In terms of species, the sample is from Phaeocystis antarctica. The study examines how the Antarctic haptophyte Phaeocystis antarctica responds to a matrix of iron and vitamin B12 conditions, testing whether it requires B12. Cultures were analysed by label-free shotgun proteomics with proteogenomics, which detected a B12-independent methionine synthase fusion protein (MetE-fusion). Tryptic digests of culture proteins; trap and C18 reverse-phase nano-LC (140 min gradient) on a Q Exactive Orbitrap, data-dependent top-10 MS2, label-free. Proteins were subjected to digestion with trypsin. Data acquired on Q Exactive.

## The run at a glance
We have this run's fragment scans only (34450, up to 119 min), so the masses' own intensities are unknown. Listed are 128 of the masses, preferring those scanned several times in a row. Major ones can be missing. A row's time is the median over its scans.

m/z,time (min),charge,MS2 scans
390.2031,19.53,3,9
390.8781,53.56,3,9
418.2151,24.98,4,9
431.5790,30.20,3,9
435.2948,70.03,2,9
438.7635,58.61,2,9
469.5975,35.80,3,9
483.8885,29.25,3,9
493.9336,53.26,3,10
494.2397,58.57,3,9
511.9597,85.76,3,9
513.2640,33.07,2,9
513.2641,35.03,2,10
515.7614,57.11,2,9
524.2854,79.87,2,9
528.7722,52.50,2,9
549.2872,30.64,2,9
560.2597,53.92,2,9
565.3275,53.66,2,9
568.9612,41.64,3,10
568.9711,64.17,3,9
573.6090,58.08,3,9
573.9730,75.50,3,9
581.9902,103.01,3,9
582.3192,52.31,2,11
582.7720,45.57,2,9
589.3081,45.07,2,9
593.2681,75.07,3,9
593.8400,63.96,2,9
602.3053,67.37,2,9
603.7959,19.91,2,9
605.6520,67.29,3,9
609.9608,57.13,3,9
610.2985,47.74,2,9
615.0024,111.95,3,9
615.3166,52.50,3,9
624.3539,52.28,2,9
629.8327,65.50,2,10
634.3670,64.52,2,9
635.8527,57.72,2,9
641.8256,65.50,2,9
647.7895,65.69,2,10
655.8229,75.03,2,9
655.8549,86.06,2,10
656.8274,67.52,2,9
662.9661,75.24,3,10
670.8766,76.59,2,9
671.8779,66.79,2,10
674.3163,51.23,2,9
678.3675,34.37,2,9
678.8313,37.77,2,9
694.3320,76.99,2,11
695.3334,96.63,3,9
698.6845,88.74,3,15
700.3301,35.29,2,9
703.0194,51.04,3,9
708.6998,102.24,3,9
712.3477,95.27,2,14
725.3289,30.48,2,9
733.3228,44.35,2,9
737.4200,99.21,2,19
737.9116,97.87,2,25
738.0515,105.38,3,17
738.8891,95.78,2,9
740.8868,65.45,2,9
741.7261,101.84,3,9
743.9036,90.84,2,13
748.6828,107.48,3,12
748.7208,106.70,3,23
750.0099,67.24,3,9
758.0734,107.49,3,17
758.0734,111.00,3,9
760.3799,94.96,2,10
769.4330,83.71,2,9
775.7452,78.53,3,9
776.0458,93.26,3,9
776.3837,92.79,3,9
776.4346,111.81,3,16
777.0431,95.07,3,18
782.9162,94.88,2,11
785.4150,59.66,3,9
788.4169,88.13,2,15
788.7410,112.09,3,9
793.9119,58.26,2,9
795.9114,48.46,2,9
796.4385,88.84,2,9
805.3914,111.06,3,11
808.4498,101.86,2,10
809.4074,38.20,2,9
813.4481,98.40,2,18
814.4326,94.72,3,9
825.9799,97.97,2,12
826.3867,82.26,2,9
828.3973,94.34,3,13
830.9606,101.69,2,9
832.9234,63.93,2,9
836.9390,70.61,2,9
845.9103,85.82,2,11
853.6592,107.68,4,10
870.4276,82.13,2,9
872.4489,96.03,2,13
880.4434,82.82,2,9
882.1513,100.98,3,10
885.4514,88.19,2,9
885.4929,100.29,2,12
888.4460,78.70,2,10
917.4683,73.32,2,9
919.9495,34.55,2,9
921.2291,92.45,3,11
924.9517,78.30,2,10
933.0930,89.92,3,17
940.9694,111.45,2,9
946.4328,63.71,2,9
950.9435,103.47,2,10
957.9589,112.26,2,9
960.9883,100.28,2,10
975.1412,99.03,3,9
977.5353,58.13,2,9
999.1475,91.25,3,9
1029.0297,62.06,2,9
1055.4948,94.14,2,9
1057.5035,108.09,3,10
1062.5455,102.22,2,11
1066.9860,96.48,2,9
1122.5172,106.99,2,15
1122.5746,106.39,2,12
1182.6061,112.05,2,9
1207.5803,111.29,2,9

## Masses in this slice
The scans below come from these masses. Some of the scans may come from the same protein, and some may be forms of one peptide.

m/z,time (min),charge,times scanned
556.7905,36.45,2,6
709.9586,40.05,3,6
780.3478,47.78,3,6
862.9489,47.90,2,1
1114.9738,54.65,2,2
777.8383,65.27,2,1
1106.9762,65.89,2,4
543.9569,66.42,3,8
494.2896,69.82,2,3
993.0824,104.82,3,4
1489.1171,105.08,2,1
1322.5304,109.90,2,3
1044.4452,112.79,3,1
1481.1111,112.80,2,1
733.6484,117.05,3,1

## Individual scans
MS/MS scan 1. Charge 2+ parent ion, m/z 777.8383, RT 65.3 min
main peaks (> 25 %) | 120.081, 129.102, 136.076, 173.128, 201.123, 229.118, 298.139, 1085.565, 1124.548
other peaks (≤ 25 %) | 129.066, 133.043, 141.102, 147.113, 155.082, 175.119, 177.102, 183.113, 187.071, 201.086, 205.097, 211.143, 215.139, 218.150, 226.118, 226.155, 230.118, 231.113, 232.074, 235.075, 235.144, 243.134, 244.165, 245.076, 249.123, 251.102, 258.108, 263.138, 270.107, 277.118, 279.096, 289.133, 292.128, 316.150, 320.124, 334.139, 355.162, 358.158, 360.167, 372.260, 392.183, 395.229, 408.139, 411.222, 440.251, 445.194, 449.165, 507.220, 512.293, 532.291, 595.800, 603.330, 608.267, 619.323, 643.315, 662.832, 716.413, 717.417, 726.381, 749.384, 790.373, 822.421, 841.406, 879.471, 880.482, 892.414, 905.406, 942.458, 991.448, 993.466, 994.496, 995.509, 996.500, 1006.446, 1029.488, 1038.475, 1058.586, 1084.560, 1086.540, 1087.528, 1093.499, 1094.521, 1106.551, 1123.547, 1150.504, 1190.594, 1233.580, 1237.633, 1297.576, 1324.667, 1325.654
Leading candidate: AGEFGSTDFTM(ox)TFK, very likely
Source protein: inorganic diphosphatase (PANT1444_LOCUS14568, A0A7S0EXL4)
Peak annotations: 147.11 y1; 395.23 y3; 643.32 y5; 790.37 y6; 905.41 y7; 1006.45 y8; 1150.50 y10; 1297.58 y11; 129.07 b2; 258.11 b3; 129.10 y1-H2O; 726.38 y6-CH4SO; 841.41 y7-CH4SO; 942.46 y8-CH4SO; 1029.49 y9-CH4SO; 1233.58 y11-CH4SO; 120.08 F immonium

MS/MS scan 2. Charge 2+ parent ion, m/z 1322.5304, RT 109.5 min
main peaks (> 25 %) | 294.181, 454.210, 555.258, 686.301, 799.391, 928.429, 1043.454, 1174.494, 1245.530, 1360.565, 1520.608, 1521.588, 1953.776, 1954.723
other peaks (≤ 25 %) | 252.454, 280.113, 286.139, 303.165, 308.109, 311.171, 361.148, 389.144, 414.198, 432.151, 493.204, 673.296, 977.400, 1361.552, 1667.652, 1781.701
Leading candidate: LGDQGGYGDNFC(cam)DAMDELMTC(cam)FK, near certain
Source protein: Flavodoxin-like domain-containing protein (PANT1444_LOCUS19329, A0A6T7TZC0)
Peak annotations: 294.18 y2; 454.21 y3; 555.26 y4; 686.30 y5; 799.39 y6; 928.43 y7; 1043.45 y8; 1174.49 y9; 1245.53 y10; 1360.57 y11; 1520.61 y12; 1667.65 y13; 1781.70 y14; 1953.78 y16; 286.14 b3; 414.20 b4; 977.40 b10; 673.30 b7-H2O; 280.11 int. FC(cam)-CO; 308.11 int. FC(cam)

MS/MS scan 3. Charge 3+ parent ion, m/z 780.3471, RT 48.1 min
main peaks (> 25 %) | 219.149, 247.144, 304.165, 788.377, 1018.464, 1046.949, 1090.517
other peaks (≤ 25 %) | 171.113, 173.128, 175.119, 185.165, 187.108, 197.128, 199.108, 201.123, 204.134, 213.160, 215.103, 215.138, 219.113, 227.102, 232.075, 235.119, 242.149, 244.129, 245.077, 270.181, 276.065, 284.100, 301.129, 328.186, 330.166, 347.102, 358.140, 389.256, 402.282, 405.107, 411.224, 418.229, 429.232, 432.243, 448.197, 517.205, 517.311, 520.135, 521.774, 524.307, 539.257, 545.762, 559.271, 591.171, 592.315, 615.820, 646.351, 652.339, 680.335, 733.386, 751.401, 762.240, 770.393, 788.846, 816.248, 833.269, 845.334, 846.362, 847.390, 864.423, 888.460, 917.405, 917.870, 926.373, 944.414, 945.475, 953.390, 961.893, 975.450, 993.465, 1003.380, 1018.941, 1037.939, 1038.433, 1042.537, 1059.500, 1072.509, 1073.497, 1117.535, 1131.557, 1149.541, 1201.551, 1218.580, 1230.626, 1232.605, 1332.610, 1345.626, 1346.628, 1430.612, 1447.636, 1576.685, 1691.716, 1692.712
Leading candidate: FVGLAC(cam)DEDNQPEMSEDRVK, near certain
Source protein: Flavodoxin-like domain-containing protein (PANT1444_LOCUS19329, A0A6T7TZC0)
Peak annotations: 402.28 y3; 517.31 y4; 646.35 y5; 733.39 y6; 864.42 y7; 993.47 y8; 1090.52 y9; 545.76 y9²⁺; 1218.58 y10; 1332.61 y11; 1447.64 y12; 1576.69 y13; 788.85 y13²⁺; 1691.72 y14; 846.36 y14²⁺; 926.37 y15²⁺; 961.89 y16²⁺; 1046.95 y18²⁺; 247.14 b2; 304.17 b3; 847.39 y7-NH3; 975.45 y8-H2O; 1072.51 y9-H2O; 1073.50 y9-NH3; 1201.55 y10-NH3; 1430.61 y12-NH3; 917.87 y15-NH3²⁺; 953.39 y16-NH3²⁺; 1037.94 y18-H2O²⁺; 1038.43 b18-H2O²⁺; 219.15 a2; 171.11 int. GL; 199.11 int. PE-CO; 227.10 int. PE; 232.08 int. AC(cam); 242.15 int. GLA; 245.08 int. DE; 270.18 int. VGL; 276.07 int. C(cam)D; 347.10 int. AC(cam)D; 358.14 int. PEM; 405.11 int. C(cam)DE; 520.14 int. C(cam)DED; 1692.71 y14 iso1

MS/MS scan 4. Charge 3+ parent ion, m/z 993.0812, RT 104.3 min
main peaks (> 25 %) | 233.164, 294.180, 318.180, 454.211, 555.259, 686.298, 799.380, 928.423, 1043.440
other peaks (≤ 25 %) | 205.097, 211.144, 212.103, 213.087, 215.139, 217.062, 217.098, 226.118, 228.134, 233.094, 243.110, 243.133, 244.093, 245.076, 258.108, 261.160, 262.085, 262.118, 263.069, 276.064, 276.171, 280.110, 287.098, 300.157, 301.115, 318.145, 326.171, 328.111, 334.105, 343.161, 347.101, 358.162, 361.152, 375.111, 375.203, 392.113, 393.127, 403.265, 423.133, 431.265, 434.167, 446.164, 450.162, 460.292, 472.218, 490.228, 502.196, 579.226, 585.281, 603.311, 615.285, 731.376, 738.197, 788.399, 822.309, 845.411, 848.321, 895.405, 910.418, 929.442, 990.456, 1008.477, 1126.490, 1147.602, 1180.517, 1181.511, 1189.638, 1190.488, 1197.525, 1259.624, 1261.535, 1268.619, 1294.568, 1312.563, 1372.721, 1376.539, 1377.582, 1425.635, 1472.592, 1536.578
Against scan 2, the neutral mass is about 333.18 Da heavier. The peaks in common include that scan's y2, y3, y4, y5, y6, y7 and y8.
Leading candidate: IFGLGDQGGYGDNFC(cam)DAM(ox)DELMTC(cam)FK, near certain
Source protein: Flavodoxin-like domain-containing protein (PANT1444_LOCUS19329, A0A6T7TZC0)
Peak annotations: 294.18 y2; 454.21 y3; 555.26 y4; 686.30 y5; 799.38 y6; 928.42 y7; 1043.44 y8; 1190.49 y9; 1261.54 y10; 1376.54 y11; 1536.58 y12; 261.16 b2; 318.18 b3; 431.27 b4; 603.31 b6; 731.38 b7; 788.40 b8; 845.41 b9; 1008.48 b10; 1180.52 b12; 1294.57 b13; 276.17 y2-H2O; 910.42 y7-H2O; 1126.49 y9-CH4SO; 1197.53 y10-CH4SO; 990.46 b10-H2O; 233.16 a2; 205.10 int. FG; 215.14 int. EL-CO; 228.13 int. GLG; 233.09 int. MT; 243.11 int. QGG; 243.13 int. EL; 244.09 int. DQ; 245.08 int. DE; 262.09 int. TC(cam); 262.12 int. NF; 263.07 int. M(ox)D; 276.06 int. C(cam)D; 287.10 int. GDN; 301.12 int. GDQ; 334.11 int. DAM(ox); 343.16 int. GLGD; 347.10 int. C(cam)DA; 358.16 int. DEL; 375.20 int. FGLG; 392.11 int. M(ox)DE; 393.13 int. MTC(cam); 423.13 int. FC(cam)D; 434.17 int. GDNF; 450.16 int. YGDN; 1181.51 b12 iso1

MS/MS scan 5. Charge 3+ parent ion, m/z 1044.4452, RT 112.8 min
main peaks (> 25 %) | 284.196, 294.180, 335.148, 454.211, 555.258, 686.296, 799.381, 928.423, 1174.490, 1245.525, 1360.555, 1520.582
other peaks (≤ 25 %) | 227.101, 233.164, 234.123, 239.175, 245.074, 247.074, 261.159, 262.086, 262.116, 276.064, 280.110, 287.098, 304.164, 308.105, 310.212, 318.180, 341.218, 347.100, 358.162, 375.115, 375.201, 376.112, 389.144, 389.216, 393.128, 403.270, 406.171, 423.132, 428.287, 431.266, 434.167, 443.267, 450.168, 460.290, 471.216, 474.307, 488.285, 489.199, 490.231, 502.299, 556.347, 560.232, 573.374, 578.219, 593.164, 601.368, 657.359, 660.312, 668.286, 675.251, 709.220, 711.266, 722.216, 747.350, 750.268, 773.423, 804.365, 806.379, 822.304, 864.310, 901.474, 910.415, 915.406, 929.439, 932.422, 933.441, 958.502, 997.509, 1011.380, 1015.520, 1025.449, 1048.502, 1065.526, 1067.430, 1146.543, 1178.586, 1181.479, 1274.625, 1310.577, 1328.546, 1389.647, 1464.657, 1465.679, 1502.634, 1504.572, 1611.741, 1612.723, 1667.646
Relative to scan 2, the neutral mass is about 487.27 Da heavier. Shared peaks include that scan's y5, y6, y7, y9, y10, y11, y12 and y13. Shifted by that mass: scan 2's b3 to 773.42 (b8 here), b4 to 901.47 (b9 here), b10 to 1464.66 (b15 here).
Leading candidate: VAIFGLGDQGGYGDNFC(cam)DAMDELMTC(cam)FK, near certain
Source protein: Flavodoxin-like domain-containing protein (PANT1444_LOCUS19329, A0A6T7TZC0)
Peak annotations: 294.18 y2; 454.21 y3; 555.26 y4; 686.30 y5; 799.38 y6; 928.42 y7; 1174.49 y9; 1245.53 y10; 1360.56 y11; 1520.58 y12; 1667.65 y13; 284.20 b3; 431.27 b4; 488.29 b5; 601.37 b6; 773.42 b8; 901.47 b9; 958.50 b10; 1015.52 b11; 1178.59 b12; 1464.66 b15; 1611.74 b16; 668.29 y5-H2O; 910.42 y7-H2O; 997.51 b11-H2O; 403.27 a4; 460.29 a5; 573.37 a6; 233.16 int. IF-CO; 234.12 int. NF-CO; 245.07 int. DE; 247.07 int. MD; 261.16 int. IF; 262.09 int. TC(cam); 262.12 int. NF; 276.06 int. C(cam)D; 280.11 int. FC(cam)-CO; 287.10 int. GDN; 308.11 int. FC(cam); 318.18 int. IFG; 347.10 int. C(cam)DA; 358.16 int. DEL; 375.20 int. FGLG; 389.22 int. AIFG; 406.17 int. QGGY; 423.13 int. FC(cam)D; 434.17 int. GDNF; 489.20 int. MDEL

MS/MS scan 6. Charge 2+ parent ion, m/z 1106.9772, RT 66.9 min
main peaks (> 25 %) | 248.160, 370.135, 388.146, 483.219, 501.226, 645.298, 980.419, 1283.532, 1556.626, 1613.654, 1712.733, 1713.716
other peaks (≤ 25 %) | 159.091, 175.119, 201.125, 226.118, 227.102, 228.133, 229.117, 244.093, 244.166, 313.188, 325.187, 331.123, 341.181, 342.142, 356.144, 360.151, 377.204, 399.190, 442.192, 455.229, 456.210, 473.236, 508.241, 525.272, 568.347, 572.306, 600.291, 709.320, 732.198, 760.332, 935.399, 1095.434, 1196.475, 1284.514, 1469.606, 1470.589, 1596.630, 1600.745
Leading candidate: GSGADIVGSWSTDGYDHMESK(me), likely; GSGADIVGSWSTDGYDHME(me)SK, long shot
Too few site-determining ions to place the modification firmly.
Source protein: Flavodoxin-like domain-containing protein (PANT1444_LOCUS19329, A0A6T7TZC0), if the peptide is right
Peak annotations for the leading candidate: 248.16 y2; 377.20 y3; 508.24 y4; 645.30 y5; 760.33 y6; 980.42 y8; 1095.43 y9; 1196.48 y10; 1283.53 y11; 1469.61 y12; 1556.63 y13; 1613.65 y14; 1712.73 y15; 388.15 b5; 501.23 b6; 600.29 b7; 1596.63 y14-NH3; 370.14 b5-H2O; 483.22 b6-H2O; 360.15 a5; 473.24 a6; 572.31 a7; 201.13 int. DI-CO; 229.12 int. DI; 244.09 int. GAD; 331.12 int. SGAD; 159.09 W immonium

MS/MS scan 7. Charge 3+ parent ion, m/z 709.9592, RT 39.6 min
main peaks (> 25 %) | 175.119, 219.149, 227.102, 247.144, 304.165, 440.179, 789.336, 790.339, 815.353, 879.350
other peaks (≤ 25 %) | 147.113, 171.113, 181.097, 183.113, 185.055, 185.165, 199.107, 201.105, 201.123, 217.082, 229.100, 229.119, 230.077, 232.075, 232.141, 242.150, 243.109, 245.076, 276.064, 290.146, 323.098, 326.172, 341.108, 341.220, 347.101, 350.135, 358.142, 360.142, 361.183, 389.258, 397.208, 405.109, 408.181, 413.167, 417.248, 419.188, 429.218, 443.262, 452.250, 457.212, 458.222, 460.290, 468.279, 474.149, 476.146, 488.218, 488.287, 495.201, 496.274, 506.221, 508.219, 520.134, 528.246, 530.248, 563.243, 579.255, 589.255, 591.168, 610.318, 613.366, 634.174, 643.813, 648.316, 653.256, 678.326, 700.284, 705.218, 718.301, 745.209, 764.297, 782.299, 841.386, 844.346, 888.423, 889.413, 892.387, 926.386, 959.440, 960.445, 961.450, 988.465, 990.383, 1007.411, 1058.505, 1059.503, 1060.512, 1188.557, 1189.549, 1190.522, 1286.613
Relative to scan 3, the neutral mass is about 211.16 Da lighter. The peaks in common include scan 3's b2 and b3. Moved by the same mass, divided by the ion's charge: that scan's y7 to 653.26 (y5 here), y8 to 782.30 (y6 here), y9 to 879.35 (y7 here), y9²⁺ to 440.18 (y7²⁺ here).
Leading candidate: FVGLAC(cam)DEDNQPEM(ox)SEDR, near certain
Source protein: Flavodoxin-like domain-containing protein (PANT1444_LOCUS19329, A0A6T7TZC0)
Peak annotations: 175.12 y1; 290.15 y2; 419.19 y3; 506.22 y4; 653.26 y5; 782.30 y6; 879.35 y7; 440.18 y7²⁺; 247.14 b2; 304.17 b3; 417.25 b4; 488.29 b5; 648.32 b6; 892.39 b8; 1007.41 b9; 589.26 y5-CH4SO; 718.30 y6-CH4SO; 815.35 y7-CH4SO; 408.18 y7-CH4SO²⁺; 990.38 y8-NH3; 495.20 y8-H2O²⁺; 219.15 a2; 460.29 a5; 242.15 int. GLA; 341.22 int. VGLA; 347.10 int. AC(cam)D; 405.11 int. C(cam)DE; 474.15 int. DEDN; 476.15 int. AC(cam)DE; 520.13 int. C(cam)DED

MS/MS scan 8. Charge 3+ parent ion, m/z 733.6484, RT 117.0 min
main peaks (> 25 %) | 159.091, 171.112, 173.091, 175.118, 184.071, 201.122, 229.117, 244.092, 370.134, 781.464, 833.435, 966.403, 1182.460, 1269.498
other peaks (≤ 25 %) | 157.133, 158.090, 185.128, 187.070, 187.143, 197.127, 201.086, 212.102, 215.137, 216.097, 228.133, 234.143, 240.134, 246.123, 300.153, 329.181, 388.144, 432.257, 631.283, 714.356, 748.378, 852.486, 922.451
Leading candidate: GSGADIVGSWSTDGYDHMESK, very likely
Source protein: Flavodoxin-like domain-containing protein (PANT1444_LOCUS19329, A0A6T7TZC0)
Peak annotations: 234.14 y2; 631.28 y5; 1182.46 y10; 1269.50 y11; 388.14 b5; 173.09 y3-H2O²⁺; 184.07 b3-H2O; 370.13 b5-H2O; 187.07 int. AD; 201.12 int. DI-CO; 216.10 int. SGA; 229.12 int. DI; 244.09 int. GAD; 300.15 int. ADI; 159.09 W immonium

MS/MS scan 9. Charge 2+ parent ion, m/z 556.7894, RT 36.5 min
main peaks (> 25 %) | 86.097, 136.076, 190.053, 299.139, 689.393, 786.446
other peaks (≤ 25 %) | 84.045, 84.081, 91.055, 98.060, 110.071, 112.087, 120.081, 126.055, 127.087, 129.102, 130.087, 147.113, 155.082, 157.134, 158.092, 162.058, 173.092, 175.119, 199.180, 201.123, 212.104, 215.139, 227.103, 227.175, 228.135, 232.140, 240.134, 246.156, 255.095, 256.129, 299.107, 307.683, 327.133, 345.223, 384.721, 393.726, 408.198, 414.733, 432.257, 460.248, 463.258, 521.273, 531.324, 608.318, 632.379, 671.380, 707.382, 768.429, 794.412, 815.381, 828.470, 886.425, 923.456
Leading candidate: YYPGTVSGIR, near certain
Source protein: inorganic diphosphatase (PANT1444_LOCUS14568, A0A7S0EXL4)
Peak annotations: 175.12 y1; 345.22 y3; 432.26 y4; 531.32 y5; 689.39 y7; 786.45 y8; 393.73 y8²⁺; 327.13 b2; 158.09 y1-NH3; 307.68 y6-H2O²⁺; 671.38 y7-H2O; 768.43 y8-H2O; 384.72 y8-H2O²⁺; 299.14 a2; 127.09 int. PG-CO; 155.08 int. PG; 201.12 int. TV; 256.13 int. PGT; 86.10 L/I immonium; 112.09 R-NH3 immonium; 136.08 Y immonium

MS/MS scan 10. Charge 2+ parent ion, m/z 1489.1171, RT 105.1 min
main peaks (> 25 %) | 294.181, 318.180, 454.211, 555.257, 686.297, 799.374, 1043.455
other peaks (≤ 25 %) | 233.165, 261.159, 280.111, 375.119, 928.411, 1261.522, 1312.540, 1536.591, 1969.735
Same neutral mass as scan 4, at another charge. Shared peaks include that scan's y2, y3, y4, y5, y6, y8, y10 and y12.
Leading candidate: IFGLGDQGGYGDNFC(cam)DAM(ox)DELMTC(cam)FK, very likely
Source protein: Flavodoxin-like domain-containing protein (PANT1444_LOCUS19329, A0A6T7TZC0)
Peak annotations: 294.18 y2; 454.21 y3; 555.26 y4; 686.30 y5; 799.37 y6; 1043.46 y8; 1261.52 y10; 1536.59 y12; 1969.74 y16; 261.16 b2; 318.18 b3; 233.17 a2

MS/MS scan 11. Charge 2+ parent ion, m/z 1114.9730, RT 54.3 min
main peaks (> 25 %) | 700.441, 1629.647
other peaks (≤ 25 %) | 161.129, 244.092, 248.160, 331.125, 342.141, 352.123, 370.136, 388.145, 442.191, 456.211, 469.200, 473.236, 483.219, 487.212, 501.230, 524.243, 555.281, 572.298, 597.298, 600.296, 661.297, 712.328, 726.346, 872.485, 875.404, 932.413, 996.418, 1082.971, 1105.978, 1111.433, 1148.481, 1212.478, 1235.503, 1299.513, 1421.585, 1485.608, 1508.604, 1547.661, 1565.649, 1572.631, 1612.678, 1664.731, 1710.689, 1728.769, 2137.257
Leading candidate: none found

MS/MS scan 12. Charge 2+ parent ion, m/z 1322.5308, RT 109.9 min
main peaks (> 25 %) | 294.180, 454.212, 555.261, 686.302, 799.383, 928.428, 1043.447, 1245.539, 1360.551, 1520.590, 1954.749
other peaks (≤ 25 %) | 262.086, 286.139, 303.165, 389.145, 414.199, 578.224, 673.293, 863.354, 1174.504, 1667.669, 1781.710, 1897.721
The same precursor as scan 2 and at about the same time. Recurring here: that scan's y7, y8, y9, y10, y11, y12, y13 and y14.
Leading candidate: LGDQGGYGDNFC(cam)DAMDELMTC(cam)FK, near certain
Source protein: Flavodoxin-like domain-containing protein (PANT1444_LOCUS19329, A0A6T7TZC0)
Peak annotations: 294.18 y2; 454.21 y3; 555.26 y4; 686.30 y5; 799.38 y6; 928.43 y7; 1043.45 y8; 1174.50 y9; 1245.54 y10; 1360.55 y11; 1520.59 y12; 1667.67 y13; 1781.71 y14; 286.14 b3; 414.20 b4; 863.35 b9; 673.29 b7-H2O; 262.09 int. TC(cam)

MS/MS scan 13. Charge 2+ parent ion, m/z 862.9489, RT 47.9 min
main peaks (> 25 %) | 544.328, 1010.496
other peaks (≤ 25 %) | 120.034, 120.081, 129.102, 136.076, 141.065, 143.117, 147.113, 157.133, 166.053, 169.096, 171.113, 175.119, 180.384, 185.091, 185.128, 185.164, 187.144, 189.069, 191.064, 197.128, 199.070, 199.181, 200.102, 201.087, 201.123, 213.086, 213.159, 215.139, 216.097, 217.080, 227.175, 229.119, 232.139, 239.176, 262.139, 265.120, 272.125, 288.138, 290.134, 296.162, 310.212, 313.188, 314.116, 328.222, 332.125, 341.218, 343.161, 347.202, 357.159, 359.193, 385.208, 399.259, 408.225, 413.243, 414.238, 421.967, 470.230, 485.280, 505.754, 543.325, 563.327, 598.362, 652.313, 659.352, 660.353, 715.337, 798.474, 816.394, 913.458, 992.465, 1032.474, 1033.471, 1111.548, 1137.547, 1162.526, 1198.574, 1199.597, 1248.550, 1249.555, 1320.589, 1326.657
Leading candidate: not identified

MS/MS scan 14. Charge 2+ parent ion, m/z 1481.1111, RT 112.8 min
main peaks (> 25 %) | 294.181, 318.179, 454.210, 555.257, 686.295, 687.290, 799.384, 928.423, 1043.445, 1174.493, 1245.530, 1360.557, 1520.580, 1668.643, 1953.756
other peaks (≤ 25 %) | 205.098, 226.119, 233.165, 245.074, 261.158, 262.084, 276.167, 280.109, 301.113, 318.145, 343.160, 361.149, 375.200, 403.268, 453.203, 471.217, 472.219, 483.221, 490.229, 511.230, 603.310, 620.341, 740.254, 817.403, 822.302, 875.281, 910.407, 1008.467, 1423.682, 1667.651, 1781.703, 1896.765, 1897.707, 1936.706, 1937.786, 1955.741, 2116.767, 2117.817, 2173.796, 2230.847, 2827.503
Relative to scan 10, the neutral mass is about 16.01 Da lighter. Recurring here: that scan's b2, b3, y2, y3, y4, y5, y6 and y8. Moved by the same mass: scan 10's y10 to 1245.53, y12 to 1520.58, y16 to 1953.76.
Leading candidate: IFGLGDQGGYGDNFC(cam)DAMDELMTC(cam)FK, near certain
Source protein: Flavodoxin-like domain-containing protein (PANT1444_LOCUS19329, A0A6T7TZC0)
Peak annotations: 294.18 y2; 454.21 y3; 555.26 y4; 686.30 y5; 799.38 y6; 928.42 y7; 1043.45 y8; 1174.49 y9; 1245.53 y10; 1360.56 y11; 1520.58 y12; 1667.65 y13; 1781.70 y14; 1953.76 y16; 2173.80 y18; 2230.85 y19; 261.16 b2; 318.18 b3; 603.31 b6; 1008.47 b10; 276.17 y2-H2O; 910.41 y7-H2O; 1936.71 y16-NH3; 233.17 a2; 205.10 int. FG; 245.07 int. DE; 262.08 int. TC(cam); 301.11 int. GDQ; 343.16 int. GLGD; 375.20 int. FGLG; 1668.64 y13 iso1

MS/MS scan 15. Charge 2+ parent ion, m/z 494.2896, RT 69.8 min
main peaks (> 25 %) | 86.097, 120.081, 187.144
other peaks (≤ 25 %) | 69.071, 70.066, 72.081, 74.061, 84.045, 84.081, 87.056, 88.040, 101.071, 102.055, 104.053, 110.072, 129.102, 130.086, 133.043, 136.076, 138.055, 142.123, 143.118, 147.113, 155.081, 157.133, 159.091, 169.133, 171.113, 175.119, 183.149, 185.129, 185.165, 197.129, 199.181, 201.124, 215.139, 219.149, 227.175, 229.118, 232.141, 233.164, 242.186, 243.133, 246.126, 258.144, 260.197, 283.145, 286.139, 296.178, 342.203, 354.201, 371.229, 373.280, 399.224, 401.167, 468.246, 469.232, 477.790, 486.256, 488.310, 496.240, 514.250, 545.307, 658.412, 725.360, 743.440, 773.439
Leading candidate: TLDGIDLLK, near certain
Source protein: Cyclic nucleotide-binding domain-containing protein (PANT1444_LOCUS13899, A0A7S0EVW6)
Peak annotations: 147.11 y1; 260.20 y2; 373.28 y3; 488.31 y4; 658.41 y6; 773.44 y7; 215.14 b2; 129.10 y1-H2O; 130.09 y1-NH3; 242.19 y2-H2O; 197.13 b2-H2O; 74.06 a1; 187.14 a2; 143.12 int. GI-CO; 171.11 int. GI; 199.18 int. LL-CO; 201.12 int. LD-CO; 227.18 int. LL; 229.12 int. LD; 286.14 int. LDG; 342.20 int. IDL; 399.22 int. LDGI; 401.17 int. DGID; 84.08 K-NH3 immonium; 86.10 L/I immonium; 88.04 D immonium

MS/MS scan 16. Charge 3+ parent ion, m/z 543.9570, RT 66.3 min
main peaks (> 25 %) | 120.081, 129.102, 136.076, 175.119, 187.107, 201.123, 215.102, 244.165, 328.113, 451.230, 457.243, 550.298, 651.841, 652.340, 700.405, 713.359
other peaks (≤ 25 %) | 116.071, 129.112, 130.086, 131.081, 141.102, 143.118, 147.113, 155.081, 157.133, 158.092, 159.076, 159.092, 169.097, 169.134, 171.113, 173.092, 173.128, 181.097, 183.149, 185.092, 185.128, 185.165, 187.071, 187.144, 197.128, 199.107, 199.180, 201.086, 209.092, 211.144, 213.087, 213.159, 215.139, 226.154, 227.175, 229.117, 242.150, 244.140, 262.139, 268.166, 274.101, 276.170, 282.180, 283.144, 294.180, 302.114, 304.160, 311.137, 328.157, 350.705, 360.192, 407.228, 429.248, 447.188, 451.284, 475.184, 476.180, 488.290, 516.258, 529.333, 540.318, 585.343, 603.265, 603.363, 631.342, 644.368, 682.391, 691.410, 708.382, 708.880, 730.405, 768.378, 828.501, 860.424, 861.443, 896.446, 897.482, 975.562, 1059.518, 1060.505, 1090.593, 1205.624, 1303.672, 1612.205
Leading candidate: VDIPDDFKPPVYPK, near certain
Source protein: Cyclic nucleotide-binding domain-containing protein (PANT1444_LOCUS13899, A0A7S0EVW6)
Peak annotations: 147.11 y1; 244.17 y2; 407.23 y3; 700.41 y6; 350.71 y6²⁺; 828.50 y7; 975.56 y8; 488.29 y8²⁺; 1090.59 y9; 1205.62 y10; 651.84 y11²⁺; 708.38 y12²⁺; 215.10 b2; 129.10 y1-H2O; 130.09 y1-NH3; 226.15 y2-H2O; 187.11 a2; 294.18 int. PPV; 328.11 int. PDD; 360.19 int. PVY; 457.24 int. PPVY; 475.18 int. PDDF; 120.08 F immonium; 136.08 Y immonium; 652.34 y11²⁺ iso1

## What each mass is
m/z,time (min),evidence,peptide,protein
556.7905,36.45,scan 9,YYPGTVSGIR,inorganic diphosphatase (A0A7S0EXL4)
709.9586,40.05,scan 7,FVGLAC(cam)DEDNQPEM(ox)SEDR,Flavodoxin-like domain-containing protein (A0A6T7TZC0)
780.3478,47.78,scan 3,FVGLAC(cam)DEDNQPEMSEDRVK,Flavodoxin-like domain-containing protein (A0A6T7TZC0)
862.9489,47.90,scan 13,not assigned,-
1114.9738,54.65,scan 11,not assigned,-
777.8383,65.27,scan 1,AGEFGSTDFTM(ox)TFK,inorganic diphosphatase (A0A7S0EXL4)
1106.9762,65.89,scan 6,GSGADIVGSWSTDGYDHMESK(me) (uncertain),"Flavodoxin-like domain-containing protein (A0A6T7TZC0), if the peptide is right"
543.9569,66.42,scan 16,VDIPDDFKPPVYPK,Cyclic nucleotide-binding domain-containing protein (A0A7S0EVW6)
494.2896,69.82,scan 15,TLDGIDLLK,Cyclic nucleotide-binding domain-containing protein (A0A7S0EVW6)
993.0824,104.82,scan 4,IFGLGDQGGYGDNFC(cam)DAM(ox)DELMTC(cam)FK,Flavodoxin-like domain-containing protein (A0A6T7TZC0)
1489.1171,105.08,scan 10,IFGLGDQGGYGDNFC(cam)DAM(ox)DELMTC(cam)FK,Flavodoxin-like domain-containing protein (A0A6T7TZC0)
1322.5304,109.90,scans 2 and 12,LGDQGGYGDNFC(cam)DAMDELMTC(cam)FK,Flavodoxin-like domain-containing protein (A0A6T7TZC0)
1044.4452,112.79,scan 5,VAIFGLGDQGGYGDNFC(cam)DAMDELMTC(cam)FK,Flavodoxin-like domain-containing protein (A0A6T7TZC0)
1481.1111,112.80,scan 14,IFGLGDQGGYGDNFC(cam)DAMDELMTC(cam)FK,Flavodoxin-like domain-containing protein (A0A6T7TZC0)
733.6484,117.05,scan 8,GSGADIVGSWSTDGYDHMESK,Flavodoxin-like domain-containing protein (A0A6T7TZC0)

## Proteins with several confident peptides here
- Scans 1 and 9: 2 peptides of inorganic diphosphatase (PANT1444_LOCUS14568, A0A7S0EXL4). These scans cover residues 50-63 and 215-224 of its 280 residues.
- Scans 2, 3, 4, 5, 7, 8, 10, 12 and 14: 6 peptides of Flavodoxin-like domain-containing protein (PANT1444_LOCUS19329, A0A6T7TZC0). These scans cover residues 117-165 and 172-191 of its 204 residues. Scan 6 may belong here too.
- Scans 15 and 16: 2 peptides of Cyclic nucleotide-binding domain-containing protein (PANT1444_LOCUS13899, A0A7S0EVW6). These scans cover residues 91-104 and 234-242 of its 357 residues.